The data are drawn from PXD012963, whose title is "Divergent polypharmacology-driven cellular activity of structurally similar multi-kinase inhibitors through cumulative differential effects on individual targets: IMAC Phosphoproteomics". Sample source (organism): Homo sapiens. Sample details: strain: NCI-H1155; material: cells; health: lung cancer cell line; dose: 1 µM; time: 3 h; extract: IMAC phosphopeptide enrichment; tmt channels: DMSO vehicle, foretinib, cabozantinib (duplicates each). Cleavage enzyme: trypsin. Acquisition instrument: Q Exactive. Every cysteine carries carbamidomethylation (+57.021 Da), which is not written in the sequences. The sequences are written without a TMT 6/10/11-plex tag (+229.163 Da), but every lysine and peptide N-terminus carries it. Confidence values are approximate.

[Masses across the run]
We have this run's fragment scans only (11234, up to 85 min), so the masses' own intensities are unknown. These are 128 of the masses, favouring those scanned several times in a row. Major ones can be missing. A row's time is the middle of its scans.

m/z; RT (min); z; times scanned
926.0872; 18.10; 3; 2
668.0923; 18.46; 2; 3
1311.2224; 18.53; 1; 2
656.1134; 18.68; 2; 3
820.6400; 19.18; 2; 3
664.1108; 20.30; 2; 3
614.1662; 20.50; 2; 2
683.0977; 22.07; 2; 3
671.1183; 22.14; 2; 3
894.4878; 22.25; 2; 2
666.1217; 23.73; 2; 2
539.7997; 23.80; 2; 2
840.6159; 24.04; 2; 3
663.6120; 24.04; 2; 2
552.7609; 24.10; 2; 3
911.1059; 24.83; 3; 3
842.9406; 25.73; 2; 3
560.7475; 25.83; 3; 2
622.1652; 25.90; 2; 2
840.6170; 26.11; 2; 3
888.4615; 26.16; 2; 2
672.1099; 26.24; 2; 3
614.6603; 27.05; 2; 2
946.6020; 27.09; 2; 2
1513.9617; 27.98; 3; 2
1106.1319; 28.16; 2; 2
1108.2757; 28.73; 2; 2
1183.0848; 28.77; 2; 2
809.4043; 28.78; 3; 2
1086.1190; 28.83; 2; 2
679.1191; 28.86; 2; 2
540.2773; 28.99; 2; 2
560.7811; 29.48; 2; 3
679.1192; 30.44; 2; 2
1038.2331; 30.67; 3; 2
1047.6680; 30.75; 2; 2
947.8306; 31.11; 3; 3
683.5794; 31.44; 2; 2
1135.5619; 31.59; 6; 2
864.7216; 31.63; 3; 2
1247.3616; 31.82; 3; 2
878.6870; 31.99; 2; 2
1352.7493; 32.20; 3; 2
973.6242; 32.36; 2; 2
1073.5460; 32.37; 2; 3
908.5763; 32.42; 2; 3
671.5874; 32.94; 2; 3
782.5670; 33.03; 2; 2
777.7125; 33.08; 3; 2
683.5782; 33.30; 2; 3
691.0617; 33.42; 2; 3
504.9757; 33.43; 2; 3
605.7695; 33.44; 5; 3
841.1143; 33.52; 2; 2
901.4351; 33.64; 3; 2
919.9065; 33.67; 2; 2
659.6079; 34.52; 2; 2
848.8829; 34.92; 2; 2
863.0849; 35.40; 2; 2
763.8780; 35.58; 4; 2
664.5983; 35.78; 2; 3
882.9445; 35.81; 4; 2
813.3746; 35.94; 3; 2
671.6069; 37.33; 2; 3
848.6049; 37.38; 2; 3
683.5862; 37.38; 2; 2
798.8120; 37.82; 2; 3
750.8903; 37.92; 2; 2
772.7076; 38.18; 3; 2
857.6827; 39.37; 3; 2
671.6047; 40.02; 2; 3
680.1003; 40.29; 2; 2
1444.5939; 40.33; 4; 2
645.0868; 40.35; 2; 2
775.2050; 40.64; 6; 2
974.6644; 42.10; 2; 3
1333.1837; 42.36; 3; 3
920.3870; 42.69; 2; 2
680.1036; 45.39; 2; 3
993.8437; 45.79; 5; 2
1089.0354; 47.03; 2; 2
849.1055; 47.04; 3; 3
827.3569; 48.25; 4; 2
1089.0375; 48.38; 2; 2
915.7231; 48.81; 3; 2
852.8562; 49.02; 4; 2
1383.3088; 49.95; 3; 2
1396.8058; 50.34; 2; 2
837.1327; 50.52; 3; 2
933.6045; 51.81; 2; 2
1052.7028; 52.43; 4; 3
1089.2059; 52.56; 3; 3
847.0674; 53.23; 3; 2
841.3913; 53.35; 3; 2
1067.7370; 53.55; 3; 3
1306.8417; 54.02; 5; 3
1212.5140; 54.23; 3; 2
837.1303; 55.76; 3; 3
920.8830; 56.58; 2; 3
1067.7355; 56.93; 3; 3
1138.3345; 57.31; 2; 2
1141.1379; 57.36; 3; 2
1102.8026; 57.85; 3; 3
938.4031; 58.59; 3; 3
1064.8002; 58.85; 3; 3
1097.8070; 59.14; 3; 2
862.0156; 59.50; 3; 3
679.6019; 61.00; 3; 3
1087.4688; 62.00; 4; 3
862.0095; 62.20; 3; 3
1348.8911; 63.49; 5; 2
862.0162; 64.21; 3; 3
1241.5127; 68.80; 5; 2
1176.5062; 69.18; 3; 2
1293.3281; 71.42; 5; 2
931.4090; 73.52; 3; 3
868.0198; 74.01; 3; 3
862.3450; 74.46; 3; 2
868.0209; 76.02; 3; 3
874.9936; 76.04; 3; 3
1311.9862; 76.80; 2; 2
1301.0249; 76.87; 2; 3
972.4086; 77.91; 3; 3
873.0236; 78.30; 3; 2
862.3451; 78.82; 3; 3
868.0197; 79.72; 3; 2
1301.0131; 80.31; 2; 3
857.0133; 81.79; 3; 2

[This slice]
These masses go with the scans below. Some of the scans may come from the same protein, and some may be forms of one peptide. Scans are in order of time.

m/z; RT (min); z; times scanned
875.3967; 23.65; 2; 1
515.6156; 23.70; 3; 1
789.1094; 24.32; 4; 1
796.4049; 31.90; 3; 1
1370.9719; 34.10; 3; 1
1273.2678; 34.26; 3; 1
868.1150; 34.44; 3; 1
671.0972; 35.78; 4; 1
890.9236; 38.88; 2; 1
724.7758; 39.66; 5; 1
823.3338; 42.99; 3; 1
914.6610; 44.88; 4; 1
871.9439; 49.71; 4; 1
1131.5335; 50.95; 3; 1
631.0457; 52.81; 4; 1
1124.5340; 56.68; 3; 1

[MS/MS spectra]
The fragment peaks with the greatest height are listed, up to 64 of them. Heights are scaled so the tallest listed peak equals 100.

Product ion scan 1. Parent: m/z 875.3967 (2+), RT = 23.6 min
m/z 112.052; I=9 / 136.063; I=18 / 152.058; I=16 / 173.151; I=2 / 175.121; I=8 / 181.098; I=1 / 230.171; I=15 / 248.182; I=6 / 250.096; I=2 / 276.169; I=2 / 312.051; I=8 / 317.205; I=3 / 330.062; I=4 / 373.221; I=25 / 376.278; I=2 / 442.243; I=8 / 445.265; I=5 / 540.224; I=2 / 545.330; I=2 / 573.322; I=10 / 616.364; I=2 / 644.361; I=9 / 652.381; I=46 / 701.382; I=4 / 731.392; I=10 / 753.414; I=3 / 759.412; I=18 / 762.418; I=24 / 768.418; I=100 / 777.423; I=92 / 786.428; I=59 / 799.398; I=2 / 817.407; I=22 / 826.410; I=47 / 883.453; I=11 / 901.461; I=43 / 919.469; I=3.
Fragment matches:
y1+ 175.121
y2+ 276.169
y3+ 373.221
y4+ 540.224
b1+ 317.205
b3+ 445.265
b4+ 573.322
b5+ 644.361
b6+ 731.392
y4-H3PO4+ 442.243
y6-H3PO4+ 652.381
b8-H3PO4+ 901.461
a4+ 545.330
a5+ 616.364
tag ion 230.171
Peptide candidates: {"SGAQASST(+79.97)PLS(+79.97)PTR picked at isotope +1": 0.70, "SGAQASS(+79.97)TPLS(+79.97)PTR picked at isotope +1": 0.25}
The doubt is over which residue is modified.
Protein: Prelamin-A/C (LMNA, P02545)

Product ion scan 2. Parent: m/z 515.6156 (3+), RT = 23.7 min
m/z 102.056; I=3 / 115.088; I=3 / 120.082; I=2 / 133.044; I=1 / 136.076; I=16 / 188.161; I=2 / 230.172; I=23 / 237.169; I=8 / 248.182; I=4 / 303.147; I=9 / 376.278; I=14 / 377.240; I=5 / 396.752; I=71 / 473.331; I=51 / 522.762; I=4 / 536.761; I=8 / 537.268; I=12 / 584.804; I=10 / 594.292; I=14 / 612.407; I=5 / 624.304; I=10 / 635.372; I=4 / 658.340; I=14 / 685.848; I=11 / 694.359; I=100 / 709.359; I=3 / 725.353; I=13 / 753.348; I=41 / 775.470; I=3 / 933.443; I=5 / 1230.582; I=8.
Fragment matches:
y1+ 376.278
y2+ 473.331
y2++ 237.169
y4++ 396.752
y7++ 584.804
b1+ 377.240
b2+ 537.268
b3+ 624.304
b4+ 753.348
b6++ 536.761
y3-NH3+ 612.407
y4-NH3+ 775.470
a4+ 725.353
immonium E 102.056
immonium F 120.082
immonium C(cam) 133.044
immonium Y 136.076
tag ion 230.172
Peptide candidates: {"FCSEYRPK": 0.99}
Protein: High mobility group protein B1 (HMGB1, P09429) (or a close relative)

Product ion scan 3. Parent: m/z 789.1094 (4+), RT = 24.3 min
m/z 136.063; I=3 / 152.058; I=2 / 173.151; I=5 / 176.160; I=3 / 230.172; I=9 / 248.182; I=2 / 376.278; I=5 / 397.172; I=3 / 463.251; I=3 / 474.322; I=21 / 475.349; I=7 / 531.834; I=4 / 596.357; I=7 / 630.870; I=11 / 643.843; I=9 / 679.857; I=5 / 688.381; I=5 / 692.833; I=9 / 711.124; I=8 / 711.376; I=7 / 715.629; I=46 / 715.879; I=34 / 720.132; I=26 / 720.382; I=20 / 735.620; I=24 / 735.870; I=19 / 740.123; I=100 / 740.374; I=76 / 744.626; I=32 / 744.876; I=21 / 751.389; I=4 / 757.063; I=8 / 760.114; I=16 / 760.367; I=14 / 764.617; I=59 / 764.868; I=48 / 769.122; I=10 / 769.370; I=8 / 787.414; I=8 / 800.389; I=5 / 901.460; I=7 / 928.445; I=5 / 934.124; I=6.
Fragment matches:
y1+ 376.278
y2+ 475.349
y4++ 474.322
y5++ 531.834
y6++ 596.357
y7++ 679.857
b1+ 397.172
b4++ 463.251
b8++ 692.833
y7-H3PO4++ 630.870
y8-H3PO4++ 688.381
b8-H3PO4++ 643.843
p-H3PO4++++ 764.617
tag ion 230.172
p-H3PO4++++ 13C 764.868
Peptide candidates: {"S(+79.97)GKNSQEDS(+79.97)EDS(+79.97)EDKDVK": 0.85, "SGKNS(+79.97)QEDS(+79.97)EDS(+79.97)EDKDVK": 0.10}
The doubt is over which residue is modified.
Protein: Nuclear ubiquitous casein and cyclin-dependent kinase substrate 1 (NUCKS1, Q9H1E3)

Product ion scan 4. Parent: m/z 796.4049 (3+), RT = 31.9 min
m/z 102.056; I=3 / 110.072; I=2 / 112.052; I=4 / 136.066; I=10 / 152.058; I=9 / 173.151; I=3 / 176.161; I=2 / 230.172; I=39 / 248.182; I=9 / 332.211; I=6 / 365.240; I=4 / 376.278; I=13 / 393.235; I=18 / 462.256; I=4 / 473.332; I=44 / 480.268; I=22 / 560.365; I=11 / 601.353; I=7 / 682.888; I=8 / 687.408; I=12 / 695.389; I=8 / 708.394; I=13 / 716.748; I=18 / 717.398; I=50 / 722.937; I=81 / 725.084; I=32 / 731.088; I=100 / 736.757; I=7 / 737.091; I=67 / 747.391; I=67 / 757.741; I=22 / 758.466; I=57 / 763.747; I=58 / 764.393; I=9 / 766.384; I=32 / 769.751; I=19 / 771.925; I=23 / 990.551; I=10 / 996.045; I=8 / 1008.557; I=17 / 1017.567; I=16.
Fragment matches:
y1+ 376.278
y2+ 473.332
y3+ 560.365
y5+ 758.466
y9++ 771.925
b1+ 393.235
b2+ 480.268
y7-H3PO4+ 990.551
y9-H3PO4++ 722.937
b2-H2O+ 462.256
b5-H3PO4+ 747.391
b7-H3PO4++ 601.353
b8-H3PO4++ 682.888
b9-H3PO4++ 766.384
a1+ 365.240
p-H3PO4+++ 763.747
tag ion 230.172
Peptide candidates: {"YSPTS(+79.97)PKYS(+79.97)PTSPK": 0.90, "YSPT(+79.97)SPKYS(+79.97)PTSPK": 0.05}
The doubt is over which residue is modified.
Protein: DNA-directed RNA polymerase II subunit RPB1 (POLR2A, P24928)

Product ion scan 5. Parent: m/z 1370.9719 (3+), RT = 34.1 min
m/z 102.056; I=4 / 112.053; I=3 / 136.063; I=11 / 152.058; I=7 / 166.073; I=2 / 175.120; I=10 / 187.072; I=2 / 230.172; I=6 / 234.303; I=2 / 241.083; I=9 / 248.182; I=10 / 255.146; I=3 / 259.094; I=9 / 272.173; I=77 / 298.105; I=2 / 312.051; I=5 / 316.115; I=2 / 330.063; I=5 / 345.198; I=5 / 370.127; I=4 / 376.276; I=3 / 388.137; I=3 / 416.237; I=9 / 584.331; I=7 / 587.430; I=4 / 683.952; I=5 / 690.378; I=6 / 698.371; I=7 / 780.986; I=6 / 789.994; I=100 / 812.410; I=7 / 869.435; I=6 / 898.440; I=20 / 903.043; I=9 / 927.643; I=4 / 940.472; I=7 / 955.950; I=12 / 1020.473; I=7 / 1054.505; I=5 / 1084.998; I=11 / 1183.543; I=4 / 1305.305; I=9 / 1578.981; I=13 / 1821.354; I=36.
Fragment matches:
y1+ 175.120
y2+ 272.173
b1+ 587.430
b4+ 927.643
b8++ 683.952
b10+ 1578.981
b10++ 789.994
b12++ 903.043
y2-NH3+ 255.146
b10-H2O++ 780.986
int(EE-H2O) 241.083
int(EE) 259.094
immonium E 102.056
tag ion 230.172
Peptide candidates: {"KVQIPVSRPDPEPVS(+79.97)DNEEDS(+79.97)YDEEIHDPR picked at isotope +1": 0.30, "KVQIPVSRPDPEPVS(+79.97)DNEEDSY(+79.97)DEEIHDPR picked at isotope +1": 0.15, "KVQIPVSRPDPEPVSDNEEDS(+79.97)Y(+79.97)DEEIHDPR picked at isotope +1": 0.10}
The doubt is over which residue is modified.
Protein: Isoform Short of Tight junction protein 1 (TJP1, Q07157-2) (or a close relative), if the peptide is right

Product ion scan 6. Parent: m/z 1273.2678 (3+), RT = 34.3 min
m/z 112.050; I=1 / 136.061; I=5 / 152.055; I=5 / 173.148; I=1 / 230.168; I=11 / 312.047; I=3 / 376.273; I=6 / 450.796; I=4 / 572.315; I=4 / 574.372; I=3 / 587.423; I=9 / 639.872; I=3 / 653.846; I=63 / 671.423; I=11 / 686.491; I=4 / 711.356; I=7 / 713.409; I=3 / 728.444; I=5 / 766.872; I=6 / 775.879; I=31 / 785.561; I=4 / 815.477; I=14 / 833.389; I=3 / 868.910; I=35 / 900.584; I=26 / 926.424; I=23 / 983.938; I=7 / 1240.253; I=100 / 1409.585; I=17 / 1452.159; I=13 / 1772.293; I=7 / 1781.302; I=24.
Fragment matches:
y1+ 376.273
y3+ 574.372
y4+ 671.423
y5+ 728.444
y6+ 815.477
y9++ 572.315
y10++ 653.846
y11++ 711.356
y12++ 775.879
y13++ 833.389
y14++ 868.910
y15++ 926.424
y16++ 983.938
b1+ 587.423
b2+ 686.491
b3+ 785.561
b4+ 900.584
b4++ 450.796
b7++ 639.872
b8++ 713.409
y12-H2O++ 766.872
b21-H3PO4++ 1452.159
tag ion 230.168
Peptide candidates: {"KVVDYSQFQES(+79.97)DDADEDYGRDSGPPTK picked at isotope +2": 0.95}
Protein: Nuclear ubiquitous casein and cyclin-dependent kinase substrate 1 (NUCKS1, Q9H1E3)

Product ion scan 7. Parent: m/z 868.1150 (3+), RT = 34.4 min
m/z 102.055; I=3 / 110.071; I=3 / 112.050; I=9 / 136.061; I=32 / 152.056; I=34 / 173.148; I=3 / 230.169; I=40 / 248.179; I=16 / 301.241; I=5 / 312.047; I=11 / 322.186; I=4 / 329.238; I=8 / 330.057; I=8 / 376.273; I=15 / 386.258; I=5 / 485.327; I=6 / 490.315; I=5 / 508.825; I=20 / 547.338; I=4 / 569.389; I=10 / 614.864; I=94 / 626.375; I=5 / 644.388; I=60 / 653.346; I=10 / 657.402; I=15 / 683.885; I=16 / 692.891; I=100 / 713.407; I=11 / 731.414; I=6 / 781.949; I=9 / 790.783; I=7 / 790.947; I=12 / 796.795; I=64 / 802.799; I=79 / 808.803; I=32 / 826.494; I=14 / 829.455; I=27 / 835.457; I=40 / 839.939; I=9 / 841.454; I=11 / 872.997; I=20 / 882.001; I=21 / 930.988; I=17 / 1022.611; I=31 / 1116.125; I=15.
Fragment matches:
y1+ 376.273
y2+ 490.315
y3+ 547.338
y4+ 644.388
b1+ 329.238
b2+ 386.258
b3+ 485.327
b6++ 508.825
b8++ 614.864
b12++ 839.939
y4-H2O+ 626.375
y5-H3PO4+ 713.407
y6-H3PO4+ 826.494
y8-H3PO4+ 1022.611
b10-H3PO4++ 692.891
b12-H3PO4++ 790.947
b14-H3PO4++ 930.988
a1+ 301.241
p-H3PO4+++ 835.457
tag ion 230.169
Peptide candidates: {"VGVSSKPDSS(+79.97)PVLS(+79.97)PGNK": 0.85, "VGVSSKPDS(+79.97)SPVLS(+79.97)PGNK": 0.10}
The doubt is over which residue is modified.
Protein: Misshapen-like kinase 1 (MINK1, Q8N4C8)

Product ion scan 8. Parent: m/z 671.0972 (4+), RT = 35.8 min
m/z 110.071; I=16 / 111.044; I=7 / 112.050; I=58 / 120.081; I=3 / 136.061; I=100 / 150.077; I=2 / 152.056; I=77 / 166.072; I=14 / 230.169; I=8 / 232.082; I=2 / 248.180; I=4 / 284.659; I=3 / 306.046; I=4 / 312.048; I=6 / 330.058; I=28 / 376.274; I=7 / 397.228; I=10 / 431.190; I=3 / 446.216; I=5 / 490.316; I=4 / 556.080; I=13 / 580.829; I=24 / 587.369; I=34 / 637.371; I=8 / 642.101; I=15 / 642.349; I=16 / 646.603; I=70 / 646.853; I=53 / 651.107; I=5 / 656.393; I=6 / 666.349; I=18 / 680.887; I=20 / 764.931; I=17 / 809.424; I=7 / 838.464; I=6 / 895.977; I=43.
Fragment matches:
y1+ 376.274
y2+ 490.316
y3+ 587.369
y5++ 446.216
b6++ 580.829
b7++ 637.371
b8++ 680.887
b10++ 764.931
b11++ 838.464
b12++ 895.977
y4-H3PO4+ 656.393
y5-H3PO4++ 397.228
p-H3PO4++++ 646.603
int(PAFD) 431.190
immonium H 110.071
immonium F 120.081
tag ion 230.169
p-H3PO4++++ 13C 646.853
Peptide candidates: {"ELSKEDLSPAFDHS(+79.97)PNK": 0.99}
Protein: Tyrosine-protein phosphatase non-receptor type 2 (PTPN2, P17706)

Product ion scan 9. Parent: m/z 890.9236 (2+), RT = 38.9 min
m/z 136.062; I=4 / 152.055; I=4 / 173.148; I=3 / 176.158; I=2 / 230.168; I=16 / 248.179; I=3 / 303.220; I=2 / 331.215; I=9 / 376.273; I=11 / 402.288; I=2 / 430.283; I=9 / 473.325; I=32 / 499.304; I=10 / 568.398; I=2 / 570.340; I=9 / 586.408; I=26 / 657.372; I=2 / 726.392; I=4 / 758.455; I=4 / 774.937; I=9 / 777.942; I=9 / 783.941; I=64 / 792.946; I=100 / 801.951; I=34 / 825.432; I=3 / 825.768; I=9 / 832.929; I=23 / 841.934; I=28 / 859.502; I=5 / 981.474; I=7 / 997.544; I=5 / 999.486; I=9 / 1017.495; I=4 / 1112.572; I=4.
Fragment matches:
y1+ 376.273
y2+ 473.325
y3+ 586.408
y5+ 758.455
y6+ 859.502
b1+ 331.215
b2+ 430.283
y3-H2O+ 568.398
b3-H3PO4+ 499.304
b4-H3PO4+ 570.340
b5-H3PO4+ 657.372
a1+ 303.220
a2+ 402.288
p-H3PO4++ 841.934
tag ion 230.168
Peptide candidates: {"TVS(+79.97)ASS(+79.97)TGDLPK": 0.90, "TVSAS(+79.97)S(+79.97)TGDLPK": 0.05}
The doubt is over which residue is modified.
Protein: SRSF protein kinase 2 (SRPK2, P78362)

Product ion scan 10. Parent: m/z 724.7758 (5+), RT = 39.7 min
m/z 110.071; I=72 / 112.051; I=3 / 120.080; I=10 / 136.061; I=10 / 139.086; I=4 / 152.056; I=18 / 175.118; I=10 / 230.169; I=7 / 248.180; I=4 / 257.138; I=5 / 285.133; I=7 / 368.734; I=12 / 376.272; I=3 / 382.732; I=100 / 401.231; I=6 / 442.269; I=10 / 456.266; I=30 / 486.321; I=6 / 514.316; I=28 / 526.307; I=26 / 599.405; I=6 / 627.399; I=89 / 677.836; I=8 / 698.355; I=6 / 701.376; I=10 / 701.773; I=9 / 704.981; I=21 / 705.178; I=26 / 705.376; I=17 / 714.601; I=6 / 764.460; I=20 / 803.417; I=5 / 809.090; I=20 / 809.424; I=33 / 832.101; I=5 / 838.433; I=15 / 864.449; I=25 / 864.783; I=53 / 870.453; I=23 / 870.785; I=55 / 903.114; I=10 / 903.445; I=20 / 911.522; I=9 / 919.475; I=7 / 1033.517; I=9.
Fragment matches:
y1+ 175.118
y4+ 526.307
y6+ 698.355
y19+++ 903.114
b2+ 401.231
b3+ 514.316
b4+ 627.399
b5+ 764.460
b5++ 382.732
b6+ 911.522
b6++ 456.266
y10-NH3++ 705.376
a3+ 486.321
a4+ 599.405
int(HF-CO) 257.138
int(HF) 285.133
immonium H 110.071
immonium F 120.080
tag ion 230.169
y19+++ 13C 903.445
Peptide candidates: {"GNLLHFPS(+79.97)SQGEEEKEKLEGDHTIR picked at isotope +2": 0.45, "GNLLHFPSS(+79.97)QGEEEKEKLEGDHTIR picked at isotope +2": 0.40, "GNLLHFPS(+79.97)SQ(+0.98)GEEEKEKLEGDHTIR picked at isotope +1": 0.05}
Protein: TP53-binding protein 1 (TP53BP1, Q12888)

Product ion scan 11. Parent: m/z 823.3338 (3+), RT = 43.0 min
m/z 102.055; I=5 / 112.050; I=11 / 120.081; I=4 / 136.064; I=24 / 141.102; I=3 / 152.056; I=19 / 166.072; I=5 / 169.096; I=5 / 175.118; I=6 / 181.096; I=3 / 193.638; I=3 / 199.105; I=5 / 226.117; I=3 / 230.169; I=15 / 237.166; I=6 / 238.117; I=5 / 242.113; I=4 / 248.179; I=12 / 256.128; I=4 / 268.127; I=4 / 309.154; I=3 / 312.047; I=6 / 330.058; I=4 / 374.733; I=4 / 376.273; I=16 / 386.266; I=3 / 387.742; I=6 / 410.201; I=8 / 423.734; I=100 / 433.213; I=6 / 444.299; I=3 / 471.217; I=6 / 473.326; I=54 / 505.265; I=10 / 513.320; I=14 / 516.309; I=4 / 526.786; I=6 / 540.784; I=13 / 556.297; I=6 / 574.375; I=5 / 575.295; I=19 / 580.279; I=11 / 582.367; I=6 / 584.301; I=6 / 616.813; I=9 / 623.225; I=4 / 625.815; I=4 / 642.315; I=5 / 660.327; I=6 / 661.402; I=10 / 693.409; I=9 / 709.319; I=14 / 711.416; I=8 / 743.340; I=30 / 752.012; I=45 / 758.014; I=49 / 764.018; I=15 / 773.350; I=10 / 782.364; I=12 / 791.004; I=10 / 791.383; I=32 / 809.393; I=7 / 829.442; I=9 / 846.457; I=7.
Fragment matches:
y1+ 175.118
y4+ 433.213
y5+ 580.279
y6+ 709.319
b1+ 386.266
b1++ 193.638
b5+ 846.457
b5++ 423.734
b6++ 505.265
b7++ 540.784
b2-NH3+ 516.309
b5-NH3+ 829.442
b8-H3PO4++ 575.295
b9-H3PO4++ 625.815
immonium E 102.055
immonium F 120.081
tag ion 230.169
Peptide candidates: {"RFPTDYAS(+79.97)TS(+79.97)EDEFGSNR": 0.75, "RFPTDYAST(+79.97)S(+79.97)EDEFGSNR": 0.20, "RFPTDYAS(+79.97)T(+79.97)SEDEFGSNR": 0.05}
The doubt is over which residue is modified.
Protein: Centrosomal protein of 170 kDa (CEP170, Q5SW79)

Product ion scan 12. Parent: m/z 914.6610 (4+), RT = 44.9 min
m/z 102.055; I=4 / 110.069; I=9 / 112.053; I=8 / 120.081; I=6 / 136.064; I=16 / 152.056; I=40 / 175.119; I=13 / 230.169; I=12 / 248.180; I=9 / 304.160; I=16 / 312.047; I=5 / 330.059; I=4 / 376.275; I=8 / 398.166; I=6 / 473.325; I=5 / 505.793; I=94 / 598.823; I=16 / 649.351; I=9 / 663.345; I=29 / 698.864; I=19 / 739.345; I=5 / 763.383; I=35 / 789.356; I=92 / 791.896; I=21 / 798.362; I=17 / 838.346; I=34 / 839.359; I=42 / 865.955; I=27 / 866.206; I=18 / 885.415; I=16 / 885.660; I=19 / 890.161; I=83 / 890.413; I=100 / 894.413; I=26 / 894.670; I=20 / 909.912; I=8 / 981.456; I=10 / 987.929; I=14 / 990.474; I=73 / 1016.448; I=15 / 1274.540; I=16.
Fragment matches:
y1+ 175.119
y2+ 304.160
y6+ 839.359
y13++ 838.346
b7++ 505.793
b9++ 598.823
b10++ 663.345
b11++ 698.864
b12++ 763.383
b13++ 791.896
b18++ 990.474
y13-H3PO4++ 789.356
y18-H3PO4++ 987.929
y19-H3PO4++ 1016.448
p-H2O++++ 909.912
int(PGAGD) 398.166
immonium E 102.055
immonium F 120.081
tag ion 230.169
Peptide candidates: {"LRELGPDGEEAEGPGAGDGPPRS(+79.97)FDWGYEER picked at isotope +1": 0.90}
Protein: Negative elongation factor E (NELFE, P18615)

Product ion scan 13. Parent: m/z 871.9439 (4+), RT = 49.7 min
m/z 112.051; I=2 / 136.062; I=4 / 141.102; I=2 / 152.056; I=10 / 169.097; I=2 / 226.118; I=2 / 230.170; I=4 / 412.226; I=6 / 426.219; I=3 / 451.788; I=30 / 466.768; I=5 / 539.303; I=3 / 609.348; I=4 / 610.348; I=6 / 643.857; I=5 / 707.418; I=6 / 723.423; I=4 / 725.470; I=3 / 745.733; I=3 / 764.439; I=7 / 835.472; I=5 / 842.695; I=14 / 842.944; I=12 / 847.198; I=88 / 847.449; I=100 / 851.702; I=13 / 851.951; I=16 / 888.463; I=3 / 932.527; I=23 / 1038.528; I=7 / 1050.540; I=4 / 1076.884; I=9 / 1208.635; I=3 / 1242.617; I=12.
Fragment matches:
y3+ 426.219
y4+ 539.303
y6+ 723.423
y9+ 1038.528
y11+ 1208.635
y16++ 1050.540
b4++ 451.788
b6++ 609.348
y19-H3PO4++ 1242.617
b7-H3PO4++ 643.857
p-H3PO4++++ 847.198
tag ion 230.170
p-H3PO4++++ 13C 847.449
Peptide candidates: {"SKLDWES(+79.97)FKEEEGIGEELAIHNR picked at isotope +1": 0.90}
Protein: Craniofacial development protein 1 (CFDP1, Q9UEE9)

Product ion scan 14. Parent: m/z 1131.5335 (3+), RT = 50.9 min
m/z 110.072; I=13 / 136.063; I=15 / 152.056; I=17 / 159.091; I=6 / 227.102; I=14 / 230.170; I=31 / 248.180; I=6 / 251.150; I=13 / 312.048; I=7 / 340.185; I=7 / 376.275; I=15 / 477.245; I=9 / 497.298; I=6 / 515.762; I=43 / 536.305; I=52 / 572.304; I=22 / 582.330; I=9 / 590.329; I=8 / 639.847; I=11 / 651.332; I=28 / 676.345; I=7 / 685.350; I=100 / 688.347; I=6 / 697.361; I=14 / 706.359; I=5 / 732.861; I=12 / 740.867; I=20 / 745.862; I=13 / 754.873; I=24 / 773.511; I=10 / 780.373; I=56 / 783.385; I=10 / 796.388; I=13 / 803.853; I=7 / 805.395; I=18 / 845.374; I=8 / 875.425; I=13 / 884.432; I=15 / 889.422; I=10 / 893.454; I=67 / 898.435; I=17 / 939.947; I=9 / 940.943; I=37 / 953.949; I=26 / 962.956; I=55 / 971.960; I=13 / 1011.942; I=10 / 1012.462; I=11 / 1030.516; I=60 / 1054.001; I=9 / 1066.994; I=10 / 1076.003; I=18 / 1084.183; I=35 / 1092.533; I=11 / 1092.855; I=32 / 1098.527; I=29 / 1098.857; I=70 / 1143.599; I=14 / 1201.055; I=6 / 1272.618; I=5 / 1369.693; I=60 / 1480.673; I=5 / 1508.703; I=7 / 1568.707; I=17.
Fragment matches:
y1+ 376.275
y2+ 536.305
y3+ 651.332
y4+ 780.373
y5+ 893.454
y6+ 1030.516
y6++ 515.762
y7+ 1143.599
y7++ 572.304
y9+ 1369.693
y9++ 685.350
b2+ 773.511
b4++ 497.298
b9++ 803.853
b12++ 1011.942
y9-H2O++ 676.345
y10-H2O++ 740.867
y12-H2O++ 884.432
b6-H3PO4++ 582.330
b7-H3PO4++ 639.847
b8-H3PO4++ 697.361
b9-H3PO4++ 754.873
b10-H3PO4++ 805.395
b10-H2O++ 845.374
b11-H3PO4++ 898.435
b12-H3PO4++ 962.956
b14-H3PO4++ 1076.003
p-H3PO4+++ 1098.527
int(EP) 227.102
int(IH) 251.150
int(PEI) 340.185
int(PEIH) 477.245
int(PEIHL) 590.329
immonium H 110.072
immonium W 159.091
tag ion 230.170
p-H3PO4+++ 13C 1098.857
Peptide candidates: {"WKGYTS(+79.97)DDDTWEPEIHLEDCK picked at isotope +1": 0.80, "WKGYT(+79.97)SDDDTWEPEIHLEDCK picked at isotope +1": 0.20}
The doubt is over which residue is modified.
Protein: M-phase phosphoprotein 8 (MPHOSPH8, Q99549)

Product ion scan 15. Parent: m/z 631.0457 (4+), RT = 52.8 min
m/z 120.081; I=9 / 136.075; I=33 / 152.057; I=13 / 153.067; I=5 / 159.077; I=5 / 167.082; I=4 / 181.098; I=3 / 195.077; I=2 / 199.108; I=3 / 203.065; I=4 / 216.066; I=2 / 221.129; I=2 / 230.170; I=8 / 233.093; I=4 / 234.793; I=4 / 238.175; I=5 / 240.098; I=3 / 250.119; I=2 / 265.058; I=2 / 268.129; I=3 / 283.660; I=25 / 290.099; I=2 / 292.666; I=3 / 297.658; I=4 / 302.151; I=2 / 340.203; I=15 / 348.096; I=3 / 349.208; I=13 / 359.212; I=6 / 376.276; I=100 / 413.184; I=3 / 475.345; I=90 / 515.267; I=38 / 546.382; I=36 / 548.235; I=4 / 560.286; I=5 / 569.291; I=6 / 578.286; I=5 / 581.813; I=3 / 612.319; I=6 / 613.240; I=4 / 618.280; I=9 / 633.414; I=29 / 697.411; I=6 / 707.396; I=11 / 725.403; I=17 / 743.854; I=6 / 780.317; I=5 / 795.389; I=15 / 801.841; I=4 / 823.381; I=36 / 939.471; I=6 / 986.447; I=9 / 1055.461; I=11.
Fragment matches:
y1+ 376.276
y2+ 475.345
y2++ 238.175
y3+ 546.382
y4+ 633.414
b1+ 359.212
b3+ 613.240
b5+ 823.381
b6+ 986.447
b3-H3PO4+ 515.267
b4-H3PO4+ 612.319
b5-H3PO4+ 725.403
b7-H3PO4+ 1055.461
a5+ 795.389
int(SA) 159.077
int(PT-H2O) 181.098
int(PT) 199.108
int(SD) 203.065
int(S(+79.97)P) 265.058
int(SDS) 290.099
int(PTFSD) 548.235
immonium F 120.081
immonium Y 136.075
tag ion 230.170
Peptide candidates: {"ESS(+79.97)PLYS(+79.97)PTFSDSTSAVK": 0.60, "ES(+79.97)SPLYS(+79.97)PTFSDSTSAVK": 0.25}
The doubt is over which residue is modified.
Protein: Microtubule-associated protein 1B (MAP1B, P46821)

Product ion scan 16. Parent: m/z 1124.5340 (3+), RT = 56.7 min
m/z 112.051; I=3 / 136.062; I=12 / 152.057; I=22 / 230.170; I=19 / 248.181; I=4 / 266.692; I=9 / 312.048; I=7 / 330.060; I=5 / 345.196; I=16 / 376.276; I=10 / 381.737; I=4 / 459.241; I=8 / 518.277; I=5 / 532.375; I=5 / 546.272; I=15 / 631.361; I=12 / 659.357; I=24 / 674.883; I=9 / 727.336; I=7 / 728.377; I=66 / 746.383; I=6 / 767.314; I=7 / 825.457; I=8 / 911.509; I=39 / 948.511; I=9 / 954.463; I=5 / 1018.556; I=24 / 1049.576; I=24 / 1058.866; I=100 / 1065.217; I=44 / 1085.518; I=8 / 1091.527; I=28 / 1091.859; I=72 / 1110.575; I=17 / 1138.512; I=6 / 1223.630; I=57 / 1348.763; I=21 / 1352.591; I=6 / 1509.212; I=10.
Fragment matches:
y1+ 376.276
y2+ 532.375
y2++ 266.692
y4++ 381.737
y7+ 1049.576
y10+ 1348.763
y10++ 674.883
y15++ 911.509
y17++ 1018.556
b1+ 345.196
b2+ 459.241
b3+ 546.272
b4+ 659.357
y19-H3PO4++ 1110.575
y21-H3PO4++ 1223.630
b5-H3PO4+ 728.377
b7-H3PO4+ 954.463
a3+ 518.277
a4+ 631.361
tag ion 230.170
Peptide candidates: {"DNSIS(+79.97)PES(+79.97)DVDTASTISLVTGETERK picked at isotope +2": 0.98}
Protein: Centrosomal protein of 170 kDa (CEP170, Q5SW79)

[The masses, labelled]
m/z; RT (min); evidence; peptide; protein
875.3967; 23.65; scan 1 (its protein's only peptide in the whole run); SGAQASST(+79.97)PLS(+79.97)PTR picked at isotope +1 (site uncertain); LMNA (rests on one peptide)
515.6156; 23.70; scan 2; FCSEYRPK; HMGB1 (or a close relative)
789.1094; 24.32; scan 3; S(+79.97)GKNSQEDS(+79.97)EDS(+79.97)EDKDVK (site uncertain); NUCKS1
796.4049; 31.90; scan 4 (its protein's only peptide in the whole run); YSPTS(+79.97)PKYS(+79.97)PTSPK (site uncertain); POLR2A (rests on one peptide)
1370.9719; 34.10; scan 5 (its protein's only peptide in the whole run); KVQIPVSRPDPEPVS(+79.97)DNEEDS(+79.97)YDEEIHDPR picked at isotope +1 (only a guess); TJP1 (or a close relative), if the peptide is right (rests on one peptide)
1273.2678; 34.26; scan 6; KVVDYSQFQES(+79.97)DDADEDYGRDSGPPTK picked at isotope +2; NUCKS1
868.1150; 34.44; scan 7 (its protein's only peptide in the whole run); VGVSSKPDSS(+79.97)PVLS(+79.97)PGNK (site uncertain); MINK1 (rests on one peptide)
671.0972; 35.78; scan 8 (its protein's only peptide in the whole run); ELSKEDLSPAFDHS(+79.97)PNK; PTPN2 (rests on one peptide)
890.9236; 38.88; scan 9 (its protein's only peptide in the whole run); TVS(+79.97)ASS(+79.97)TGDLPK (site uncertain); SRPK2 (rests on one peptide)
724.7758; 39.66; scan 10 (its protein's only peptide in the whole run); GNLLHFPS(+79.97)SQGEEEKEKLEGDHTIR picked at isotope +2 (modification uncertain); TP53BP1 (rests on one peptide)
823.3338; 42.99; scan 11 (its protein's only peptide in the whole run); RFPTDYAS(+79.97)TS(+79.97)EDEFGSNR (site uncertain); CEP170 (rests on one peptide)
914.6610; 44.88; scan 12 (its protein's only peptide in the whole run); LRELGPDGEEAEGPGAGDGPPRS(+79.97)FDWGYEER picked at isotope +1; NELFE (rests on one peptide)
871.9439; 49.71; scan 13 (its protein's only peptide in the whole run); SKLDWES(+79.97)FKEEEGIGEELAIHNR picked at isotope +1; CFDP1 (rests on one peptide)
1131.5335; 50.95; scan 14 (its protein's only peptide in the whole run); WKGYTS(+79.97)DDDTWEPEIHLEDCK picked at isotope +1 (site uncertain); MPHOSPH8 (rests on one peptide)
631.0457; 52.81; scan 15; ESS(+79.97)PLYS(+79.97)PTFSDSTSAVK (site uncertain); MAP1B
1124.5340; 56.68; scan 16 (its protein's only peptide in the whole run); DNSIS(+79.97)PES(+79.97)DVDTASTISLVTGETERK picked at isotope +2; CEP170 (rests on one peptide)

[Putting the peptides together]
- Scans 3 and 6: 2 peptides of Nuclear ubiquitous casein and cyclin-dependent kinase substrate 1 (NUCKS1, Q9H1E3). These scans cover residues 9-35 and 50-67 of its 243 residues.
- Scans 11 and 16: 2 peptides of Centrosomal protein of 170 kDa (CEP170, Q5SW79). These scans cover residues 926-951 and 1232-1249 of its 1584 residues.